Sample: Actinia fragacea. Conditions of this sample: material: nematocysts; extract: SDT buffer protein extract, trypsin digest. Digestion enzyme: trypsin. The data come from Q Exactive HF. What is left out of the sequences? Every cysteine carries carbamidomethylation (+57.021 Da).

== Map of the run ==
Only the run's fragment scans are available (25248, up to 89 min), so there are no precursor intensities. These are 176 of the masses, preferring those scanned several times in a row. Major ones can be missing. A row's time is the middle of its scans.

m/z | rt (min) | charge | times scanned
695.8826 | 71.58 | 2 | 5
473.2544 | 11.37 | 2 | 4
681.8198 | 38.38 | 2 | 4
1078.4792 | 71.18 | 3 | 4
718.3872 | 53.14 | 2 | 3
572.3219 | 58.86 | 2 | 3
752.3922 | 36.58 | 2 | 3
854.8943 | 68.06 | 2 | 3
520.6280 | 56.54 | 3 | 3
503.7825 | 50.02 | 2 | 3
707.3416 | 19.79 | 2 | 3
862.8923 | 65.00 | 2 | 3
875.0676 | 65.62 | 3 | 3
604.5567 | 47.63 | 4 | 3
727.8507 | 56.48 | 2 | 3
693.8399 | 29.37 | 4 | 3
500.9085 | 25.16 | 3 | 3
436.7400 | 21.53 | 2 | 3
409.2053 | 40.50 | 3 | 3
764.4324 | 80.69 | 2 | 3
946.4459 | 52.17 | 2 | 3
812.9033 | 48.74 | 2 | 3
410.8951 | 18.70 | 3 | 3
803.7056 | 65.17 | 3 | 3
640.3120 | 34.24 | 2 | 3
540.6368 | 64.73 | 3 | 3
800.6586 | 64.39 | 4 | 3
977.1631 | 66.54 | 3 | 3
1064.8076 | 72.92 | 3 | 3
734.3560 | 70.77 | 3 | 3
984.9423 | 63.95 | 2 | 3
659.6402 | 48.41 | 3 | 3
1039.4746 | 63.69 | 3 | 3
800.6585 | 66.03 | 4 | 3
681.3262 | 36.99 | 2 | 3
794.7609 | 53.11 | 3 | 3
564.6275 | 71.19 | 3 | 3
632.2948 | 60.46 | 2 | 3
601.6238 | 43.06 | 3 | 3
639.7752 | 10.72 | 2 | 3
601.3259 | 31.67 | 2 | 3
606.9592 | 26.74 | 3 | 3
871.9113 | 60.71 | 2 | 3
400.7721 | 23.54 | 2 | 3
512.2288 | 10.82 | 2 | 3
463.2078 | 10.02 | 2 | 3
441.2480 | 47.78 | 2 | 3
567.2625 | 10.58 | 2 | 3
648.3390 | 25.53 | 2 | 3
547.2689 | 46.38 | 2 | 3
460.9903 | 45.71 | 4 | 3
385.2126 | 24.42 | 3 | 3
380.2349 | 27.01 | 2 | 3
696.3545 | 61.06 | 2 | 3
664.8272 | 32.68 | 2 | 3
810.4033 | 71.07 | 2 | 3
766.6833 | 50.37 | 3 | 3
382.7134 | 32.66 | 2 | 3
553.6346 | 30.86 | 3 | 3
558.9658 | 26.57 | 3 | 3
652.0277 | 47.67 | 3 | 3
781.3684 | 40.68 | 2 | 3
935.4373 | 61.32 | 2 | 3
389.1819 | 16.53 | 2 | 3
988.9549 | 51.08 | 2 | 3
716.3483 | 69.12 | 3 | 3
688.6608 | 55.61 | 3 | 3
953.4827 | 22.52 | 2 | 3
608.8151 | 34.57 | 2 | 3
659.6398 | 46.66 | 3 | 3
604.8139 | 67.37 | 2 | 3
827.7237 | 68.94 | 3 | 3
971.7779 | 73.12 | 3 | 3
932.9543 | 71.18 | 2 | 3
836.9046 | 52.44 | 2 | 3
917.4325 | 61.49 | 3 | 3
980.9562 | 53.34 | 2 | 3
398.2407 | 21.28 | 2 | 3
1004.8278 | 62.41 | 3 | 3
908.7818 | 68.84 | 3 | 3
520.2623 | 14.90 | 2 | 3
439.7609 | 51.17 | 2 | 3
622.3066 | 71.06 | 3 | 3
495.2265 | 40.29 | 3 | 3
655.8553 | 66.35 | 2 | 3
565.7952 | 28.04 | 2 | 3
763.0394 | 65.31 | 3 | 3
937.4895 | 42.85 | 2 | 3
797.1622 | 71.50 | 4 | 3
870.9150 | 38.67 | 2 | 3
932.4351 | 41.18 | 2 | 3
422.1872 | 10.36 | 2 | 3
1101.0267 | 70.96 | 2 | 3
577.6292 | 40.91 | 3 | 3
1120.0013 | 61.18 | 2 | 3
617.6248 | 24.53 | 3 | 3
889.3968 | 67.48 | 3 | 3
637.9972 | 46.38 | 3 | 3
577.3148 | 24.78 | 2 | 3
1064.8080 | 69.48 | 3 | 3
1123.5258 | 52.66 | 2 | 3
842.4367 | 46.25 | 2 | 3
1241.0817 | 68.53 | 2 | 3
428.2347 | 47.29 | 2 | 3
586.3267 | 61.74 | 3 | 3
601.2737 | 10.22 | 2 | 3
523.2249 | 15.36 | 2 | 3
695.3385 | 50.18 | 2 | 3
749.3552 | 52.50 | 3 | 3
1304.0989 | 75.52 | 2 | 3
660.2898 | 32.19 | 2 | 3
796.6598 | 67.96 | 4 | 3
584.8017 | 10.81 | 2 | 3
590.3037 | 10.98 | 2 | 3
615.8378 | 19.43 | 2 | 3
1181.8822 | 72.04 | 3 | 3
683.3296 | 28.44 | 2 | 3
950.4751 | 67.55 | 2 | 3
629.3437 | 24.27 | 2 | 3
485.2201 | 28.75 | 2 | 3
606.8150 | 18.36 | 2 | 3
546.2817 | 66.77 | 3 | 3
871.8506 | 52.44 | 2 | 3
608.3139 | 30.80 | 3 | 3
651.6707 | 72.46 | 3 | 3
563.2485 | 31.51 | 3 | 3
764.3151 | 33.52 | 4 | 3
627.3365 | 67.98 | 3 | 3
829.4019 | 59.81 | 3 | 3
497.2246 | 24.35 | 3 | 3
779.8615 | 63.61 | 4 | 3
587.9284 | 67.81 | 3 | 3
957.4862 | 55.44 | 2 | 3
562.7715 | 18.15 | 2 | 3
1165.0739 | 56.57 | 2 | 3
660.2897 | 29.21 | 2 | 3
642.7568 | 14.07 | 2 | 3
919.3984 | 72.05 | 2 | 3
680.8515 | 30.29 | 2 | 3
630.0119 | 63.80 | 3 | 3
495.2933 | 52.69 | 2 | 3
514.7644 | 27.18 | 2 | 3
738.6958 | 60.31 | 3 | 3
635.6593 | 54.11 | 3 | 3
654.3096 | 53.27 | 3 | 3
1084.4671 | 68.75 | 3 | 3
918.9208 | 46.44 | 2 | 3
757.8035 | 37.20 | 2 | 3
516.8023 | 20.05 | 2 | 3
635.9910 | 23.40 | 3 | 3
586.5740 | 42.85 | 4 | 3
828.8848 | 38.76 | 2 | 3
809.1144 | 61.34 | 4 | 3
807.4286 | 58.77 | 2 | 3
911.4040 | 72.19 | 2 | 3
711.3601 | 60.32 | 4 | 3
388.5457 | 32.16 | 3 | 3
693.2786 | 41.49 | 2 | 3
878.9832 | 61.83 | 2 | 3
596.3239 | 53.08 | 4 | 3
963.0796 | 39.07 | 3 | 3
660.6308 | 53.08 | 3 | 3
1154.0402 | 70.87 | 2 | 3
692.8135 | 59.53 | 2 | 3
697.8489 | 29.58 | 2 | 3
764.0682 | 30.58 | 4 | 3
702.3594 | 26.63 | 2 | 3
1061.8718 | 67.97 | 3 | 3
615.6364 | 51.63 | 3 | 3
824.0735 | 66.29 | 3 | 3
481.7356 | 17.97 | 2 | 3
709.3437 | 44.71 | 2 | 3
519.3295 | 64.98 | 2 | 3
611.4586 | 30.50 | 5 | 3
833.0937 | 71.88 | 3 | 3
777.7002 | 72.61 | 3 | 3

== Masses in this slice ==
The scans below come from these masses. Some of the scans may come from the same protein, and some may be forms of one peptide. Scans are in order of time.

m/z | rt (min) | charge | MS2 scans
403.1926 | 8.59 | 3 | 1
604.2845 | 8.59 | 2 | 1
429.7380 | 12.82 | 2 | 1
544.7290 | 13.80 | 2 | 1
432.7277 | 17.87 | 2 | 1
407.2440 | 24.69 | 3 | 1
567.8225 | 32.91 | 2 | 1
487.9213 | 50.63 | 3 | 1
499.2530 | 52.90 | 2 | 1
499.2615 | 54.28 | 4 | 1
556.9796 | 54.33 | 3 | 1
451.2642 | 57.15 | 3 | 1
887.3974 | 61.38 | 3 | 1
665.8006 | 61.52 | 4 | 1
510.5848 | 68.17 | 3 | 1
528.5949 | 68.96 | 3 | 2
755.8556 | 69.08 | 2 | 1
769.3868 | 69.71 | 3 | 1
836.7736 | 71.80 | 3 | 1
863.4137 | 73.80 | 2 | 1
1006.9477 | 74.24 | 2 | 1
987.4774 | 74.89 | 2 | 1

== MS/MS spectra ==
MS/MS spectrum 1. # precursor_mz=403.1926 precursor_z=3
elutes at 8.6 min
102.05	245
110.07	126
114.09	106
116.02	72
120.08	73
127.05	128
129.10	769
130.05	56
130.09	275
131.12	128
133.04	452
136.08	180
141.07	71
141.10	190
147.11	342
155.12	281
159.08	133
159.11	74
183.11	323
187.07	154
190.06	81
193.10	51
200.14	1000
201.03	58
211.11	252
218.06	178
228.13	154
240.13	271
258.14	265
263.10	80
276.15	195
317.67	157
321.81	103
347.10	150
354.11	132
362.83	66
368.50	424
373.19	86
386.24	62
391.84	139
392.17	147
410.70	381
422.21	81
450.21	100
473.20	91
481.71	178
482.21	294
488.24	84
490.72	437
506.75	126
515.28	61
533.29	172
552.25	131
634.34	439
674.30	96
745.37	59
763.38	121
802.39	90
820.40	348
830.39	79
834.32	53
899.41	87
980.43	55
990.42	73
Interpretation: NLCGETEKEK, 0.99
Ion assignments: E immonium = 102.05, y1-H2O = 129.10, y1-NH3 = 130.09, C(cam) immonium = 133.04, y1 = 147.11, int GE-CO = 159.08, int GE = 187.07, int CG-CO = 190.06, a2 = 200.14, b2-NH3 = 211.11, int CG = 218.06, b2 = 228.13, y2-H2O = 258.14, y2 = 276.15, y5++ = 317.67, int CGE = 347.10, y6-H2O++ = 373.19, y3-H2O = 386.24, y7++ = 410.70, y8-H2O++ = 481.71, y8-NH3++ = 482.21, int ETEK = 488.24, y8++ = 490.72, y4-H2O = 515.28, y4 = 533.29, y5 = 634.34, y6-H2O = 745.37, y6 = 763.38, y7-H2O = 802.39, y7 = 820.40, y8 = 980.43

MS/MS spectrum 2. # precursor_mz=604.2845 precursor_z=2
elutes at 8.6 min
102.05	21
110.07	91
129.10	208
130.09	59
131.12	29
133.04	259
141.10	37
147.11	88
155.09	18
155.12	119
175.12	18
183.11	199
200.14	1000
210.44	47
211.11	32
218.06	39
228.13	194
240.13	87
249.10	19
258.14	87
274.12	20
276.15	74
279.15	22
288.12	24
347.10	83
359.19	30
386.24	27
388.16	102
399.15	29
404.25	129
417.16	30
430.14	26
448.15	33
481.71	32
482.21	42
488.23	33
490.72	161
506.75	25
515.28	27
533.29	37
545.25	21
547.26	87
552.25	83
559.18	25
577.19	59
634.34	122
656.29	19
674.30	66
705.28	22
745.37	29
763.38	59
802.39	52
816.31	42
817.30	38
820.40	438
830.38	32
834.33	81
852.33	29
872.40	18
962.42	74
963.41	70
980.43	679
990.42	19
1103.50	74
Same neutral mass as scan 1, in a different charge state and at about the same time. Shared peaks include scan 1's y1, y2, y4, y5, y6, y7, y8 and y8++.
Interpretation: NLCGETEKEK, 0.99
Ion assignments: E immonium = 102.05, y1-H2O = 129.10, y1-NH3 = 130.09, C(cam) immonium = 133.04, y1 = 147.11, a2 = 200.14, b2-NH3 = 211.11, int CG = 218.06, b2 = 228.13, y2-H2O = 258.14, int LC = 274.12, y2 = 276.15, int GET = 288.12, int CGE = 347.10, int TEK = 359.19, y3-H2O = 386.24, b3 = 388.16, y3 = 404.25, int GETE = 417.16, int CGET = 448.15, y8-H2O++ = 481.71, y8-NH3++ = 482.21, int ETEK = 488.23, y8++ = 490.72, y4-H2O = 515.28, y4 = 533.29, y9++ = 547.26, y5 = 634.34, y6-H2O = 745.37, y6 = 763.38, y7-H2O = 802.39, y7 = 820.40, y8-H2O = 962.42, y8-NH3 = 963.41, y8 = 980.43

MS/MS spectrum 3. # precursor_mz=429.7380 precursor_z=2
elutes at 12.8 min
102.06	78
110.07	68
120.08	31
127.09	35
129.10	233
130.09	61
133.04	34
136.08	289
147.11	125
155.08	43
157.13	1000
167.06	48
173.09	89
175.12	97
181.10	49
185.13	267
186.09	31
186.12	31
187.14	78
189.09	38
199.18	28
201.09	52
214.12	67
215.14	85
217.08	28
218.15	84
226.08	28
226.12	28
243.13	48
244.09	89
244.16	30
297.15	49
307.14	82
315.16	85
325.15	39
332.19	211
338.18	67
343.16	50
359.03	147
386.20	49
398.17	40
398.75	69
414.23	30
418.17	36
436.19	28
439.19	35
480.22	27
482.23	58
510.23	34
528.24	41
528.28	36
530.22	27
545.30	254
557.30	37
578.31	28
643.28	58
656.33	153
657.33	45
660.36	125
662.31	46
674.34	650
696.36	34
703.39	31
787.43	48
Interpretation: ALENVNAK, 0.95
Ion assignments: E immonium = 102.06, y1-H2O = 129.10, y1-NH3 = 130.09, y1 = 147.11, a2 = 157.13, b2 = 185.13, int NA = 186.09, int NV-CO = 186.12, int NV = 214.12, int LE-CO = 215.14, y2 = 218.15, int EN-H2O = 226.08, int LE = 243.13, int EN = 244.09, y3-NH3 = 315.16, int ENV-H2O = 325.15, y3 = 332.19, int ENV = 343.16, y4-NH3 = 414.23, y5-NH3 = 528.28, y5 = 545.30, y6-H2O = 656.33, y6 = 674.34, y7 = 787.43

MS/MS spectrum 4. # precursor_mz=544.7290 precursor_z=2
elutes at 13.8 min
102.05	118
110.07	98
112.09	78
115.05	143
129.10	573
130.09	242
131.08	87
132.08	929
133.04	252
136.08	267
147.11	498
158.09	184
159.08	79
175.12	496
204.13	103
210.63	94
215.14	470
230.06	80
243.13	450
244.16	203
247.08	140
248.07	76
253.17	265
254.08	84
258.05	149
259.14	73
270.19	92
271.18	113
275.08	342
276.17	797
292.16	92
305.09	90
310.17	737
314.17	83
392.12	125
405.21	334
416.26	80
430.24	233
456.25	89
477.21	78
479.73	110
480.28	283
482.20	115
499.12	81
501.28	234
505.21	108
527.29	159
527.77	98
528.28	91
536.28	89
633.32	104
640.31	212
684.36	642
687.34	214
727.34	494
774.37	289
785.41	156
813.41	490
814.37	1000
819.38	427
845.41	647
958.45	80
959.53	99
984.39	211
Interpretation: NCSSCGIYK, 0.99
Ion assignments: y1-H2O = 129.10, y1-NH3 = 130.09, C(cam) immonium = 133.04, Y immonium = 136.08, y1 = 147.11, a2 = 247.08, b2-NH3 = 258.05, b2 = 275.08, y2-H2O = 292.16, int SCG = 305.09, y2 = 310.17, int SSCG = 392.12, y4 = 480.28, y5 = 640.31, y6 = 727.34, y7 = 814.37

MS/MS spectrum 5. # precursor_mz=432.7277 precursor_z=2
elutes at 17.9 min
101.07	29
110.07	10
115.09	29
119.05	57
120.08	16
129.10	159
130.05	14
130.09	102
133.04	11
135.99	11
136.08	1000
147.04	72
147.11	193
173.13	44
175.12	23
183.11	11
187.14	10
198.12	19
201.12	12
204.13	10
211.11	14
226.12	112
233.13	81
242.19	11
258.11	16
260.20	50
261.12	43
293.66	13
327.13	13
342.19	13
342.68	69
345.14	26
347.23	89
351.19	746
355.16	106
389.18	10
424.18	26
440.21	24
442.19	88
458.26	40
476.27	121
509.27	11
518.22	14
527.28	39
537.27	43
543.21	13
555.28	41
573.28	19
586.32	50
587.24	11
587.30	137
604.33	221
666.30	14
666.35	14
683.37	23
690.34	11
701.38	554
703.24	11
Interpretation: YPQESLK, 0.99
Ion assignments: Q immonium = 101.07, y1-H2O = 129.10, y1-NH3 = 130.09, Y immonium = 136.08, y1 = 147.11, int SL-CO = 173.13, int SL-H2O = 183.11, int PQ-CO = 198.12, int SL = 201.12, int PQ = 226.12, a2 = 233.13, y2-H2O = 242.19, int QE = 258.11, y2 = 260.20, b2 = 261.12, y5-H2O++ = 293.66, int QES-H2O = 327.13, y6-H2O++ = 342.19, y6-NH3++ = 342.68, int QES = 345.14, y3 = 347.23, y6++ = 351.19, int PQE = 355.16, b3 = 389.18, int PQES = 442.19, y4-H2O = 458.26, y4 = 476.27, b4 = 518.22, int PQESL = 555.28, y5-H2O = 586.32, b5-H2O = 587.24, y5-NH3 = 587.30, y5 = 604.33, y6-H2O = 683.37, y6 = 701.38

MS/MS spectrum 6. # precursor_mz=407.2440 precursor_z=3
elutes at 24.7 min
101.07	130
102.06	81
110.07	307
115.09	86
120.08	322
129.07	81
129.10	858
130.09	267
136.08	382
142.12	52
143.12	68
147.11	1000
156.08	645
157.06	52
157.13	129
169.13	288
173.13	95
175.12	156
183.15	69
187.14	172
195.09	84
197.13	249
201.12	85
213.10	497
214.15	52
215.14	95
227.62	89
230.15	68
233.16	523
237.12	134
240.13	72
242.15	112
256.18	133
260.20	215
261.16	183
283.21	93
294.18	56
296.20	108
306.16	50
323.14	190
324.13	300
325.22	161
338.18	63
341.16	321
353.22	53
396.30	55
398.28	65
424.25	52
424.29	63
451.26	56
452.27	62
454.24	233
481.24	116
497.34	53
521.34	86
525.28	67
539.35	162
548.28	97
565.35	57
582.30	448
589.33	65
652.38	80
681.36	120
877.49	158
Interpretation: LTKPVVGAIQGH, 0.99
Ion assignments: Q immonium = 101.07, H immonium = 110.07, y1 = 156.08, a2 = 187.14, y2-H2O = 195.09, b2-H2O = 197.13, y2 = 213.10, b2 = 215.14, y4++ = 227.62, int GAI = 242.15, int PVV = 296.20, y3-H2O = 323.14, y3-NH3 = 324.13, b3-H2O = 325.22, y3 = 341.16, int PVVG = 353.22, int PVVGA = 424.25, int KPVV = 424.29, y4 = 454.24, b5-H2O = 521.34, y5 = 525.28, b5 = 539.35, y6 = 582.30, y7 = 681.36, y9 = 877.49

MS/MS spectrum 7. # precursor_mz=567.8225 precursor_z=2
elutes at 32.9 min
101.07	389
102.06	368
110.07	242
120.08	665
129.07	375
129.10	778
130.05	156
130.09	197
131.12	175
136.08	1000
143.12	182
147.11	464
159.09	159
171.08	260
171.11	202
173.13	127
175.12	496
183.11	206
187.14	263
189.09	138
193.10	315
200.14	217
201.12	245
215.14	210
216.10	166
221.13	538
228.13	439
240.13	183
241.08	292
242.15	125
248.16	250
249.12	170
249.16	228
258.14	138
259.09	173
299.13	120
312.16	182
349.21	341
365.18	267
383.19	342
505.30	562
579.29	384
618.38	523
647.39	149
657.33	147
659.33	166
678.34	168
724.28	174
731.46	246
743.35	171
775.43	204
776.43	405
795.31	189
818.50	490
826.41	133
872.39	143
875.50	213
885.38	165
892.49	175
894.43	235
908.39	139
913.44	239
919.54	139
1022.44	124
Interpretation: GASTSLIGVTTK, 0.99
Ion assignments: a2 = 101.07, b2 = 129.07, y1-H2O = 129.10, y1-NH3 = 130.09, y1 = 147.11, b3 = 216.10, int GVT-H2O = 240.13, y2 = 248.16, int GVT = 258.14, b4-H2O = 299.13, y3 = 349.21, y5 = 505.30, y6 = 618.38, y7 = 731.46, y8 = 818.50, y9 = 919.54

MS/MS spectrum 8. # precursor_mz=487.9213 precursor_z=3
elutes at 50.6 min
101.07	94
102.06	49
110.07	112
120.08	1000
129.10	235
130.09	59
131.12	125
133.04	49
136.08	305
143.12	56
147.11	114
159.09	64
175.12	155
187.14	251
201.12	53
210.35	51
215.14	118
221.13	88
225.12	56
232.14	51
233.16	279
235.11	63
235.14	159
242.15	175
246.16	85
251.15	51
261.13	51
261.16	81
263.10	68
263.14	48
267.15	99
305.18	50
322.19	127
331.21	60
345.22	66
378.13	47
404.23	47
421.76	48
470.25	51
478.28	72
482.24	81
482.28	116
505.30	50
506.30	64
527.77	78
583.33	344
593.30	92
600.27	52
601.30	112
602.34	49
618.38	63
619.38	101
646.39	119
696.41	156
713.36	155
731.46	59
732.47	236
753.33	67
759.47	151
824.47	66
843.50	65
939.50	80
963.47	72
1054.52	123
Interpretation: IFFDDQITHVAR, 0.99
Ion assignments: Q immonium = 101.07, H immonium = 110.07, F immonium = 120.08, y1 = 175.12, int IT-CO = 187.14, int IT = 215.14, a2 = 233.16, int FD-CO = 235.11, int QI = 242.15, y2 = 246.16, b2 = 261.16, int FD = 263.10, y3 = 345.22, int FDD = 378.13, y7-NH3++ = 404.23, y8++ = 470.25, parent-NH3+++ = 482.24, y4 = 482.28, y9++ = 527.77, y5 = 583.33, y10++ = 601.30, y6 = 696.41, y7 = 824.47, y8 = 939.50, y9 = 1054.52

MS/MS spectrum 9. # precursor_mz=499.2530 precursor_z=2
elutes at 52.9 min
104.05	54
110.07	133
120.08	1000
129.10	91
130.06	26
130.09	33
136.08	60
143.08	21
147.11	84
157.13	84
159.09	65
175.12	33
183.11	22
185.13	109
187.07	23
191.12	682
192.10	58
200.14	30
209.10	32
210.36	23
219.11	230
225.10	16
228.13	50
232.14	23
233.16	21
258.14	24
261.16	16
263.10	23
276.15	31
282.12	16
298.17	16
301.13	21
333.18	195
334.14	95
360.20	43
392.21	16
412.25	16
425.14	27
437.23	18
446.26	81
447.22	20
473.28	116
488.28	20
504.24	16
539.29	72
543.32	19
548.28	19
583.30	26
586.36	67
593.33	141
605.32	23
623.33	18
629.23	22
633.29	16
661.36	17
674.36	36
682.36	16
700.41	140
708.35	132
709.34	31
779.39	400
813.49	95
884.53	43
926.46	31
Interpretation: AFADFLGEK, 0.99
Ion assignments: F immonium = 120.08, y1-H2O = 129.10, y1-NH3 = 130.09, y1 = 147.11, int AD = 187.07, a2 = 191.12, b2 = 219.11, int FL-CO = 233.16, y2-H2O = 258.14, int FL = 261.16, int DF = 263.10, y2 = 276.15, y3 = 333.18, int FAD = 334.14, y4 = 446.26, int ADFL = 447.22, y5 = 593.33, y6 = 708.35, y7 = 779.39, y8 = 926.46
Likely co-fragmented peptide: LALNILQGR, charge 2, m/z 499.31; its peaks: y1 = 175.12, b2 = 185.13, y2 = 232.14, y3 = 360.20, b4 = 412.25, y4 = 473.28, y5 = 586.36, y6 = 700.41, y7 = 813.49, y8 = 884.53

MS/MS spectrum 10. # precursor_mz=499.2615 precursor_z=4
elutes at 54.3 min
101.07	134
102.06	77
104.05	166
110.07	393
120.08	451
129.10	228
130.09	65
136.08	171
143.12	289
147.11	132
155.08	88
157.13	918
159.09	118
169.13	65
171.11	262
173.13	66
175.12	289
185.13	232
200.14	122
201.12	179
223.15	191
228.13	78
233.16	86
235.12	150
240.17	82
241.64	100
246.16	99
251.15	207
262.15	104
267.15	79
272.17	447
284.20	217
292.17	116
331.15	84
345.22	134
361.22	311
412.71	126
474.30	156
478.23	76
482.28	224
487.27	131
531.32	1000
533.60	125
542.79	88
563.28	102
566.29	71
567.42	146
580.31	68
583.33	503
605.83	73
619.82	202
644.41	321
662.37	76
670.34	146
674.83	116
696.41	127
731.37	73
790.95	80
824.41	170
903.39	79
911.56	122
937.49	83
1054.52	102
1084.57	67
Relative to scan 8, the neutral mass is about 532.27 Da heavier. The peaks in common include that scan's y1, y2, y3, y4, y5, y6 and y9.
Interpretation: AINPHIFFDDQITHVAR, 0.99
Ion assignments: Q immonium = 101.07, H immonium = 110.07, F immonium = 120.08, a2 = 157.13, y1 = 175.12, b2 = 185.13, y4++ = 241.64, y2 = 246.16, b5++ = 267.15, y5++ = 292.17, y3 = 345.22, y4 = 482.28, y13+++ = 533.60, y5 = 583.33, y11++ = 674.83, y6 = 696.41, y12++ = 731.37, y9 = 1054.52

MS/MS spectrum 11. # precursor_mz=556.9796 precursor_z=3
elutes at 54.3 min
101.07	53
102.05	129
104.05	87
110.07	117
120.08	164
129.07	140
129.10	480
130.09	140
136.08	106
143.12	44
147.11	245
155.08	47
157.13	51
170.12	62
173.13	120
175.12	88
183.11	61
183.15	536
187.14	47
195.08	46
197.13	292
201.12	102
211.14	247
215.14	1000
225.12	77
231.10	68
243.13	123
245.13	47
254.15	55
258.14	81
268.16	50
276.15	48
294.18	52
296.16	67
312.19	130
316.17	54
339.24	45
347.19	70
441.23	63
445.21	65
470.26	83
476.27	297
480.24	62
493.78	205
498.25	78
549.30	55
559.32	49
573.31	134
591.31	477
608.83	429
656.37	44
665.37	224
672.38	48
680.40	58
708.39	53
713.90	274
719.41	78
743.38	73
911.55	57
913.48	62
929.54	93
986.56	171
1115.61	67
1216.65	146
Interpretation: EIPLTEGPLKPFAEK, 0.99
Ion assignments: a1 = 102.05, F immonium = 120.08, y1-H2O = 129.10, y1-NH3 = 130.09, y1 = 147.11, int GP = 155.08, int IP-CO = 183.15, int IP = 211.14, a2 = 215.14, b2-H2O = 225.12, int TE = 231.10, b2 = 243.13, int PF = 245.13, y2-H2O = 258.14, int GPL = 268.16, y2 = 276.15, y5++ = 296.16, a3 = 312.19, int PFA = 316.17, int PLK = 339.24, y3 = 347.19, int PLTE = 441.23, int PFAE = 445.21, y13+++ = 476.27, y9++ = 493.78, int PLTEG = 498.25, y10-H2O++ = 549.30, y5-H2O = 573.31, y5 = 591.31, y11++ = 608.83, y12-H2O++ = 656.37, y12++ = 665.37, y13++ = 713.90, y6 = 719.41, y8 = 929.54, y9 = 986.56, y10 = 1115.61, y11 = 1216.65

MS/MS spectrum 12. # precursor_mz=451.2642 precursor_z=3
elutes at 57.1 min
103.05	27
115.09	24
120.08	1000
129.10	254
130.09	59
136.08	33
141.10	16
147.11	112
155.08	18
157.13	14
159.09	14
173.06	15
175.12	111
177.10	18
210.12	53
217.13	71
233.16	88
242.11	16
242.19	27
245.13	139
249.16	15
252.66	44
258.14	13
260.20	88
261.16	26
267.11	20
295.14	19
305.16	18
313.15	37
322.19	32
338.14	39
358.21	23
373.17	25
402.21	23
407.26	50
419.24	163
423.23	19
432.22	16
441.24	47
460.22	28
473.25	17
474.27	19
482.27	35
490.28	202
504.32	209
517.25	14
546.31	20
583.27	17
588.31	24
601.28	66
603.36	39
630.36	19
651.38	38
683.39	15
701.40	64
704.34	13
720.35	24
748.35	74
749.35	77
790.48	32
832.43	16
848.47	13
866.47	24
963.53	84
Interpretation: FLKPGSAFPFIK, 0.99
Ion assignments: F immonium = 120.08, y1-H2O = 129.10, y1-NH3 = 130.09, y1 = 147.11, int PG = 155.08, int FP-CO = 217.13, a2 = 233.16, int PGS = 242.11, y2-H2O = 242.19, int FP = 245.13, y4++ = 252.66, y2 = 260.20, b2 = 261.16, int PGSA = 313.15, int PFI = 358.21, y3 = 407.26, int PGSAF = 460.22, y9++ = 482.27, y4 = 504.32, y10++ = 546.31, b6 = 630.36, y5 = 651.38, b7-H2O = 683.39, b7 = 701.40, b8 = 848.47, y8 = 866.47, y9 = 963.53

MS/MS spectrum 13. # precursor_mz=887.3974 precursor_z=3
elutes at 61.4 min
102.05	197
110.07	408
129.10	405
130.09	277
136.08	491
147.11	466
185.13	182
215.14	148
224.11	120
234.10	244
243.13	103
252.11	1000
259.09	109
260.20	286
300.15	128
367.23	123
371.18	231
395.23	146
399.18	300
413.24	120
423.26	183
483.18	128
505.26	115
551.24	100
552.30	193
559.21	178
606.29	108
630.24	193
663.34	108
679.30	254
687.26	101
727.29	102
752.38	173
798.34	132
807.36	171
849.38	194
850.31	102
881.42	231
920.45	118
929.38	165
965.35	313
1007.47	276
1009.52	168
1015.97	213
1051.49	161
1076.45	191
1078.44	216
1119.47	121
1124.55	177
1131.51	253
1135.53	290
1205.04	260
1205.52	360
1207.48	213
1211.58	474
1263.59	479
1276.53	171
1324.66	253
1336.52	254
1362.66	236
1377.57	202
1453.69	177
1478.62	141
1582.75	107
Interpretation: GGHFCAGYDLEELSDKEAEEYLK, 0.99
Ion assignments: E immonium = 102.05, H immonium = 110.07, y1-H2O = 129.10, y1-NH3 = 130.09, Y immonium = 136.08, y1 = 147.11, int LE-CO = 215.14, a3 = 224.11, b3-H2O = 234.10, int LE = 243.13, b3 = 252.11, int EE = 259.09, y2 = 260.20, a4 = 371.18, b4 = 399.18, y3 = 423.26, b9++ = 483.18, y8++ = 505.26, y4 = 552.30, b5 = 559.21, y10++ = 606.29, b6 = 630.24, y5-H2O = 663.34, b7 = 687.26, y6 = 752.38, y21+++ = 849.38, y7 = 881.42, b9 = 965.35, y8 = 1009.52, y17++ = 1015.97, y18++ = 1051.49, b10 = 1078.44, b20++ = 1119.47, y9 = 1124.55, y19++ = 1131.51, y20++ = 1205.04, b11 = 1207.48, y10 = 1211.58, y11 = 1324.66, b12 = 1336.52, y12 = 1453.69, y13 = 1582.75

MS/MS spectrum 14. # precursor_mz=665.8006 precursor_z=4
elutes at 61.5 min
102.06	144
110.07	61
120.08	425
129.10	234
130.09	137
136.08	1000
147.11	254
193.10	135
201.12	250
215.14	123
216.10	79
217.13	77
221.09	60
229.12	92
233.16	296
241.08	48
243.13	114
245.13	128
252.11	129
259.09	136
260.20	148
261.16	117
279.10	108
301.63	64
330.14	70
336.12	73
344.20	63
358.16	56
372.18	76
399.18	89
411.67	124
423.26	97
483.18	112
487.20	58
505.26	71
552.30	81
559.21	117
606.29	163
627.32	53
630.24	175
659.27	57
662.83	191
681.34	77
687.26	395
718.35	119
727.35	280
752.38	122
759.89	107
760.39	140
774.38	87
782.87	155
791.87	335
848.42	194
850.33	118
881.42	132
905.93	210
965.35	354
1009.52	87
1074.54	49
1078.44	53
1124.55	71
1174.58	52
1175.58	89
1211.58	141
Same neutral mass as scan 13, in a different charge state and at about the same time. Recurring here: scan 13's y4, y6, y7, y8, y8++, y9, y10 and y10++.
Interpretation: GGHFCAGYDLEELSDKEAEEYLK, 0.99
Ion assignments: E immonium = 102.06, H immonium = 110.07, F immonium = 120.08, y1-H2O = 129.10, y1-NH3 = 130.09, Y immonium = 136.08, y1 = 147.11, int GY-CO = 193.10, int LS = 201.12, int LE-CO = 215.14, int GY = 221.09, int DL = 229.12, int EE-H2O = 241.08, int LE = 243.13, b3 = 252.11, int EE = 259.09, y2 = 260.20, int YD = 279.10, int GYD = 336.12, int DLE = 358.16, int LEE = 372.18, b4 = 399.18, y3 = 423.26, b9++ = 483.18, int DLEE = 487.20, y8++ = 505.26, y4 = 552.30, b5 = 559.21, y10++ = 606.29, b6 = 630.24, a7 = 659.27, y11++ = 662.83, y5 = 681.34, b7 = 687.26, y12-H2O++ = 718.35, y12++ = 727.35, y6 = 752.38, y13-H2O++ = 782.87, y13++ = 791.87, y14++ = 848.42, b8 = 850.33, y7 = 881.42, y15++ = 905.93, b9 = 965.35, y8 = 1009.52, b10 = 1078.44, y9 = 1124.55, y10 = 1211.58

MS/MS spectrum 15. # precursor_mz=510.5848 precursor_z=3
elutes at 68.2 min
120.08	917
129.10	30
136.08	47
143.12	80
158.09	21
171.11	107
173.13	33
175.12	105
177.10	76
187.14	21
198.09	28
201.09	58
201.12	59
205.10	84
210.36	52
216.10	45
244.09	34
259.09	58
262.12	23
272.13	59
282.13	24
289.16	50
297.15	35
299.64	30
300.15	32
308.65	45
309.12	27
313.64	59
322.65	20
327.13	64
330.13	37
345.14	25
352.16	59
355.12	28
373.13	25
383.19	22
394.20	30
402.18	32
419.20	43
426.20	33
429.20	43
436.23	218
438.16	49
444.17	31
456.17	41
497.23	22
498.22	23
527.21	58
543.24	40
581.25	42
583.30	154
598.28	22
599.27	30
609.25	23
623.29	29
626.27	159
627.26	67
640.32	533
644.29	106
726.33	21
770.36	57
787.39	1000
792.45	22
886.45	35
Interpretation: VAEENTVFGFFNR, 0.99
Ion assignments: F immonium = 120.08, a2 = 143.12, y1-NH3 = 158.09, b2 = 171.11, int TV-CO = 173.13, y1 = 175.12, int FG-CO = 177.10, int NT-H2O = 198.09, int AE = 201.09, int TV = 201.12, int FG = 205.10, int NT = 216.10, int EN = 244.09, int EE = 259.09, int FN = 262.12, y2-NH3 = 272.13, y2 = 289.16, b3 = 300.15, int ENT-H2O = 327.13, int AEE = 330.13, int ENT = 345.14, int FGF = 352.16, int EEN-H2O = 355.12, int EEN = 373.13, y6++ = 394.20, y3-NH3 = 419.20, b4 = 429.20, y3 = 436.23, int AEEN = 444.17, b5 = 543.24, y4 = 583.30, y5-NH3 = 623.29, b6-H2O = 626.27, b6-NH3 = 627.26, y5 = 640.32, b6 = 644.29, b7-NH3 = 726.33, y6-NH3 = 770.36, y6 = 787.39, y7 = 886.45

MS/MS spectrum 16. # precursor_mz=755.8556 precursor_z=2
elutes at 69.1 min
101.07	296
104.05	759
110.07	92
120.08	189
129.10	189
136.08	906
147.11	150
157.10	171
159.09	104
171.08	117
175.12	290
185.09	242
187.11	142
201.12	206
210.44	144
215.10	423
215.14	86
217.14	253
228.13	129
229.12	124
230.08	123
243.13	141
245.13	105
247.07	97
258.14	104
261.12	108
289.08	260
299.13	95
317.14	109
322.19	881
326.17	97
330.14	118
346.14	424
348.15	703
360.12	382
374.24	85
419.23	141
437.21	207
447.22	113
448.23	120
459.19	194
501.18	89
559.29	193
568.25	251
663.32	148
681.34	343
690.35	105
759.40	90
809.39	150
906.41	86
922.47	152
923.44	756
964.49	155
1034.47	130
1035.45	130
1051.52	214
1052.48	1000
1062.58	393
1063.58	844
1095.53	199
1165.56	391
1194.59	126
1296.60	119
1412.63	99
Interpretation: VDMLENQLMDFR, 0.99
Ion assignments: Q immonium = 101.07, M immonium = 104.05, F immonium = 120.08, y1 = 175.12, a2 = 187.11, b2 = 215.10, int LE-CO = 215.14, int ML-CO = 217.14, int LE = 243.13, int ML = 245.13, int DM = 247.07, y2 = 322.19, b3 = 346.14, y3 = 437.21, y4 = 568.25, y5-H2O = 663.32, y5 = 681.34, y6 = 809.39, y7-NH3 = 906.41, y7 = 923.44, y8-H2O = 1034.47, y8-NH3 = 1035.45, y8 = 1052.48, y9 = 1165.56, y10 = 1296.60

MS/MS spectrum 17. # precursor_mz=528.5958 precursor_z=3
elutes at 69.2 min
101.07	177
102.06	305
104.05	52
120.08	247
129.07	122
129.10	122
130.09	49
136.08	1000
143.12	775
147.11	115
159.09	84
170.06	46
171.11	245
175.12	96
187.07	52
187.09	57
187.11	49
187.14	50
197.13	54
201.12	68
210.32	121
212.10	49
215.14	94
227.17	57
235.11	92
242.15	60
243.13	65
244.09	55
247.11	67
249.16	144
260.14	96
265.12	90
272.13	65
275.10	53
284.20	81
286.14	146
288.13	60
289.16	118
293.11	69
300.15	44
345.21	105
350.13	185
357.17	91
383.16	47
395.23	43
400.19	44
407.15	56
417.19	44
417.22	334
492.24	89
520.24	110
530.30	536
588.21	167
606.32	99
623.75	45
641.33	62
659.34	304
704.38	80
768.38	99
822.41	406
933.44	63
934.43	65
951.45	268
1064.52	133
Interpretation: GLDAYIEYELQNR, 0.99
Ion assignments: Q immonium = 101.07, E immonium = 102.06, Y immonium = 136.08, a2 = 143.12, b2 = 171.11, y1 = 175.12, int DA = 187.07, int IE-CO = 215.14, int AY = 235.11, int LQ = 242.15, int IE = 243.13, int EY-CO = 265.12, y2-NH3 = 272.13, int EY-H2O = 275.10, b3 = 286.14, y2 = 289.16, int EY = 293.11, int LDA = 300.15, int DAY = 350.13, b4 = 357.17, y3-NH3 = 400.19, y3 = 417.22, a5 = 492.24, b5 = 520.24, y4 = 530.30, y5-H2O = 641.33, y5 = 659.34, y6 = 822.41, y7-H2O = 933.44, y7-H2O isotope = 934.43, y7 = 951.45, y8 = 1064.52

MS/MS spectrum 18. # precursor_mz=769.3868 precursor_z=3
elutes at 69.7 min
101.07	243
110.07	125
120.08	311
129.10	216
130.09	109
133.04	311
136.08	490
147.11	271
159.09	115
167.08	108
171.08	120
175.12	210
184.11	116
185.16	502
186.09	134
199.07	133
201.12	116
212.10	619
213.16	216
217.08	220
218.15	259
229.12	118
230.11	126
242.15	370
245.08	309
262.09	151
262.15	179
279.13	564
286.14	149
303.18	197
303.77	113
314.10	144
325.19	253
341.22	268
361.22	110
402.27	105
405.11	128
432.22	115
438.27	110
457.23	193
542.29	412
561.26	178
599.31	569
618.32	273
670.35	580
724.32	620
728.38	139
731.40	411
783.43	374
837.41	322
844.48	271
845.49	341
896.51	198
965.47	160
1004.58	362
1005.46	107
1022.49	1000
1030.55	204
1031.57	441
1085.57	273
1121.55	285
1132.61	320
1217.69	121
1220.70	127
Interpretation: IVEDVTAIDTQVGQLYEEGAR, 0.99
Ion assignments: Q immonium = 101.07, Y immonium = 136.08, y1 = 175.12, a2 = 185.16, b2 = 213.16, y3 = 303.18, y4 = 432.22, b4 = 457.23, y5 = 561.26, y6 = 724.32, b7 = 728.38, y7 = 837.41, y8 = 965.47, y9-NH3 = 1005.46, y9 = 1022.49, y10 = 1121.55

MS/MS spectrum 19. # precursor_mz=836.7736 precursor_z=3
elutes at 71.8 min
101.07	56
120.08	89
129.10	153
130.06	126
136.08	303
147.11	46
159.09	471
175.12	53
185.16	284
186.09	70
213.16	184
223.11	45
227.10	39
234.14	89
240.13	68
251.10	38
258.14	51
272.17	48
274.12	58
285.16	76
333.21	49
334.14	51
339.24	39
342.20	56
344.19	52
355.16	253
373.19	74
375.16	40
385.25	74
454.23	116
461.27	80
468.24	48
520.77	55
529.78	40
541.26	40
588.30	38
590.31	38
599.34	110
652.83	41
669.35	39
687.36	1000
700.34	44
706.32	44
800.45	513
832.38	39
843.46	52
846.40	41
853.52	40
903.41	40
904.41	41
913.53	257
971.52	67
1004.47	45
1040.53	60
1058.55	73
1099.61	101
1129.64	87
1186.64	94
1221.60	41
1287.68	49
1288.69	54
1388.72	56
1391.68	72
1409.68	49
Interpretation: VIEKEPFQSYTSWLLPEQVSK, 0.99
Ion assignments: Q immonium = 101.07, F immonium = 120.08, y1-H2O = 129.10, Y immonium = 136.08, y1 = 147.11, W immonium = 159.09, a2 = 185.16, b2 = 213.16, int SY-CO = 223.11, int EP = 227.10, y2 = 234.14, int EK-H2O = 240.13, int SY = 251.10, int EK = 258.14, int SW = 274.12, y3 = 333.21, b3 = 342.20, y6++ = 344.19, int PEQ = 355.16, int PFQ = 373.19, int TSW = 375.16, int PEQV = 454.23, y4 = 461.27, int LPEQ = 468.24, b9-H2O++ = 520.77, b9++ = 529.78, int PEQVS = 541.26, y5 = 590.31, b5 = 599.34, b11-H2O++ = 652.83, y6-H2O = 669.35, y6 = 687.36, y7 = 800.45, b7 = 843.46, y8 = 913.53, b8 = 971.52, b9-H2O = 1040.53, b9 = 1058.55, y9 = 1099.61, y10 = 1186.64, b10 = 1221.60, y11 = 1287.68, y11 isotope = 1288.69, b12-H2O = 1391.68, b12 = 1409.68
Likely co-fragmented peptide: NAVCVFELNAGIPLR, charge 2, m/z 836.95; its peaks: y1 = 175.12, b2 = 186.09, b3 = 285.16, y3 = 385.25, y8 = 853.52, y10 = 1129.64, y12 = 1388.72

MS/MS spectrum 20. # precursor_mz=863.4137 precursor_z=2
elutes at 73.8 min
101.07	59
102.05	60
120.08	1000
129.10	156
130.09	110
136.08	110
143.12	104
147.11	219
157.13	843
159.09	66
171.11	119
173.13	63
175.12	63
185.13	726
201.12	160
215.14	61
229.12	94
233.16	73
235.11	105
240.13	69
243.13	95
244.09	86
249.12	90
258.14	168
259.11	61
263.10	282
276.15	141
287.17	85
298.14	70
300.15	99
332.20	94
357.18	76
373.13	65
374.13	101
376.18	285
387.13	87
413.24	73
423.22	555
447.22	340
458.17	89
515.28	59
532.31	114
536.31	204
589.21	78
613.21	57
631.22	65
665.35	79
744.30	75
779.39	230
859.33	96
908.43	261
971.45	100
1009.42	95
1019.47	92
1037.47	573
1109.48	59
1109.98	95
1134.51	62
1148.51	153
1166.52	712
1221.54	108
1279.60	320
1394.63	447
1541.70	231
Interpretation: ALFDLEEENEIFEK, 0.99
Ion assignments: E immonium = 102.05, F immonium = 120.08, y1-H2O = 129.10, y1-NH3 = 130.09, y1 = 147.11, a2 = 157.13, b2 = 185.13, int DL-CO = 201.12, int LE-CO = 215.14, int DL = 229.12, int FD-CO = 235.11, int LE = 243.13, int EN = 244.09, y2-H2O = 258.14, int FD = 263.10, y2 = 276.15, b3 = 332.20, int NEI = 357.18, int EEN = 373.13, int LFD = 376.18, y3 = 423.22, b4 = 447.22, y4 = 536.31, y5 = 665.35, y6 = 779.39, y7 = 908.43, y8-H2O = 1019.47, y8 = 1037.47, y9-H2O = 1148.51, y9 = 1166.52, y10 = 1279.60, y11 = 1394.63, y12 = 1541.70

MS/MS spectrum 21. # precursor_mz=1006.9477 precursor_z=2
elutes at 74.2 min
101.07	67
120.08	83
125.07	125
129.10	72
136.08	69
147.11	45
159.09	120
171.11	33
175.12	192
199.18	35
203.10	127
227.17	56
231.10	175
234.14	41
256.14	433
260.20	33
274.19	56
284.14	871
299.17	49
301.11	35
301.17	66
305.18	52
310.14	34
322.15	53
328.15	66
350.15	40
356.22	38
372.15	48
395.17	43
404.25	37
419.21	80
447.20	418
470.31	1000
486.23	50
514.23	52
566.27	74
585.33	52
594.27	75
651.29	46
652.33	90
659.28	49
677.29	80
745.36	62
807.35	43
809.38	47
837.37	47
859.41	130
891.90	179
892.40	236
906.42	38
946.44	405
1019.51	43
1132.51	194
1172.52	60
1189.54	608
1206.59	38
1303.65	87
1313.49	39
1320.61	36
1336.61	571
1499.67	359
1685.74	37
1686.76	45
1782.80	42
Interpretation: TEPWYFGWSNCDPVVR, 0.99
Ion assignments: F immonium = 120.08, Y immonium = 136.08, W immonium = 159.09, y1 = 175.12, a2 = 203.10, b2 = 231.10, int PW-CO = 256.14, y2 = 274.19, int PW = 284.14, b3-H2O = 310.14, int WY-CO = 322.15, b3 = 328.15, int WY = 350.15, int PWY = 447.20, y4 = 470.31, a4 = 486.23, b4 = 514.23, y5 = 585.33, int PWYF = 594.27, int PWYFG = 651.29, b5-H2O = 659.28, b5 = 677.29, y6 = 745.36, int PWYFGW = 837.37, y7 = 859.41, y14++ = 891.90, y14++ isotope = 892.40, y8 = 946.44, y9 = 1132.51, y10-NH3 = 1172.52, y10 = 1189.54, y11 = 1336.61, y12 = 1499.67, y13 = 1685.74, y13 isotope = 1686.76, y14 = 1782.80

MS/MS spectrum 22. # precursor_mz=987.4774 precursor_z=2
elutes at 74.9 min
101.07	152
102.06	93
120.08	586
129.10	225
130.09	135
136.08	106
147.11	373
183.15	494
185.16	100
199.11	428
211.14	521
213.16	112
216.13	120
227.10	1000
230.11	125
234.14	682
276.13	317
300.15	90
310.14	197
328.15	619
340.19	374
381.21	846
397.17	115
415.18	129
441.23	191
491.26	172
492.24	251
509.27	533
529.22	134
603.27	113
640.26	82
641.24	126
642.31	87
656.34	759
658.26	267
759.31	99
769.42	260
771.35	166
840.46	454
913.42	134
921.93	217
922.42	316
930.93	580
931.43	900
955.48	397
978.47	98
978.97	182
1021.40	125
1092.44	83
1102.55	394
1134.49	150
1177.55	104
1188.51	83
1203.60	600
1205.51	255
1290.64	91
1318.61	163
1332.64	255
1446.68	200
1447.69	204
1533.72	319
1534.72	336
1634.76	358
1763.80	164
Interpretation: IPETSNETFDALFQFSK, 0.99
Ion assignments: Q immonium = 101.07, E immonium = 102.06, F immonium = 120.08, y1-H2O = 129.10, y1-NH3 = 130.09, y1 = 147.11, a2 = 183.15, int PE-CO = 199.11, b2 = 211.14, y2-H2O = 216.13, int PE = 227.10, y2 = 234.14, int FQ = 276.13, int DAL = 300.15, int PET-H2O = 310.14, int PET = 328.15, b3 = 340.19, y3 = 381.21, int PETS = 415.18, b4 = 441.23, y4-H2O = 491.26, y4-NH3 = 492.24, y4 = 509.27, int PETSN = 529.22, b6 = 642.31, y5 = 656.34, int PETSNE = 658.26, y6 = 769.42, b7 = 771.35, y7 = 840.46, y16-H2O++ = 921.93, y16-NH3++ = 922.42, y16++ = 930.93, y16++ isotope = 931.43, y8 = 955.48, parent-H2O++ = 978.47, parent-NH3++ = 978.97, y9 = 1102.55, b10 = 1134.49, b11-NH3 = 1188.51, y10 = 1203.60, b12 = 1318.61, y11 = 1332.64, y12 = 1446.68, y12 isotope = 1447.69, y13 = 1533.72, y13 isotope = 1534.72, y14 = 1634.76, y15 = 1763.80

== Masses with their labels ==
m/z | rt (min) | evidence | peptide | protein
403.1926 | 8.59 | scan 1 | NLCGETEKEK | glutathione transferase (A0A6P8J063)
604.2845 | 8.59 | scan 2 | NLCGETEKEK | glutathione transferase (A0A6P8J063)
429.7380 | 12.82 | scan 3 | ALENVNAK | Cytosolic 5'-nucleotidase 1A-like isoform X1 (A0A6P8IS18)
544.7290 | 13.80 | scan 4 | NCSSCGIYK | Uncharacterized protein LOC116307463 (A0A6P8J9S9)
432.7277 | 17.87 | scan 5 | YPQESLK | Uncharacterized protein LOC116295133 (A0A6P8I1G1)
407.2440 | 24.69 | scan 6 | LTKPVVGAIQGH | Uncharacterized protein LOC116295133 (A0A6P8I1G1)
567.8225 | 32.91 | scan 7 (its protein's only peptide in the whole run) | GASTSLIGVTTK | Inosine-uridine preferring nucleoside hydrolase-like (A0A6P8ISL4) (rests on one peptide)
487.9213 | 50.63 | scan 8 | IFFDDQITHVAR | Cytosolic 5'-nucleotidase 1A-like isoform X1 (A0A6P8IS18)
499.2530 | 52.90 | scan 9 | AFADFLGEK | a variant or close relative of glutathione transferase (A0A6P8J063)
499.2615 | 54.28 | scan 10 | AINPHIFFDDQITHVAR | Cytosolic 5'-nucleotidase 1A-like isoform X1 (A0A6P8IS18)
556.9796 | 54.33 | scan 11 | EIPLTEGPLKPFAEK | Cytosolic 5'-nucleotidase 1A-like isoform X1 (A0A6P8IS18)
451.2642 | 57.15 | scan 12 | FLKPGSAFPFIK | Cytosolic 5'-nucleotidase 1A-like isoform X1 (A0A6P8IS18)
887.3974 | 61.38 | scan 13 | GGHFCAGYDLEELSDKEAEEYLK | Uncharacterized protein LOC116295133 (A0A6P8I1G1)
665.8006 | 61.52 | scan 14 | GGHFCAGYDLEELSDKEAEEYLK | Uncharacterized protein LOC116295133 (A0A6P8I1G1)
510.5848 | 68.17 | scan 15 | VAEENTVFGFFNR | Uncharacterized protein LOC116295133 (A0A6P8I1G1)
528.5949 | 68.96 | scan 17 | GLDAYIEYELQNR | Cytosolic 5'-nucleotidase 1A-like isoform X1 (A0A6P8IS18)
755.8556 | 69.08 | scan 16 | VDMLENQLMDFR | glutathione transferase (A0A6P8J063)
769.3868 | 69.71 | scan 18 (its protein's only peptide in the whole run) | IVEDVTAIDTQVGQLYEEGAR | Vacuolar protein sorting-associated protein 51 homolog (A0A6P8HNT4) (rests on one peptide)
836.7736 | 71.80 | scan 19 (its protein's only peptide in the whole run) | VIEKEPFQSYTSWLLPEQVSK | MTOR-associated protein MEAK7 (A0A6P8I5F2) (rests on one peptide)
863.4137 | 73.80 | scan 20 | ALFDLEEENEIFEK | Cytosolic 5'-nucleotidase 1A-like isoform X1 (A0A6P8IS18)
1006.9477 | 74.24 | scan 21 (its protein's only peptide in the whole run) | TEPWYFGWSNCDPVVR | Bifunctional arginine demethylase and lysyl-hydroxylase JMJD6-like (A0A6P8J138) (rests on one peptide)
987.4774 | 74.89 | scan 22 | IPETSNETFDALFQFSK | 3-hydroxyacyl-CoA dehydrogenase (A0A6P8H8X9)

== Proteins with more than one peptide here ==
- Scans 1, 2, 9 and 16: 3 peptides of glutathione transferase (LOC116306869, A0A6P8J063, Actinia tenebrosa) or of its close relatives.
- Scans 3, 8, 10, 11, 12, 17 and 20: 7 peptides of Cytosolic 5'-nucleotidase 1A-like isoform X1 (LOC116304153, A0A6P8IS18, Actinia tenebrosa). These scans cover residues 126-139, 156-175, 329-356 and 418-434 of its 469 residues.
- Scans 5, 6, 13, 14 and 15: 4 peptides of Uncharacterized protein LOC116295133 (LOC116295133, A0A6P8I1G1, Actinia tenebrosa). These scans cover residues 82-104, 123-134, 150-162 and 229-235 of its 294 residues.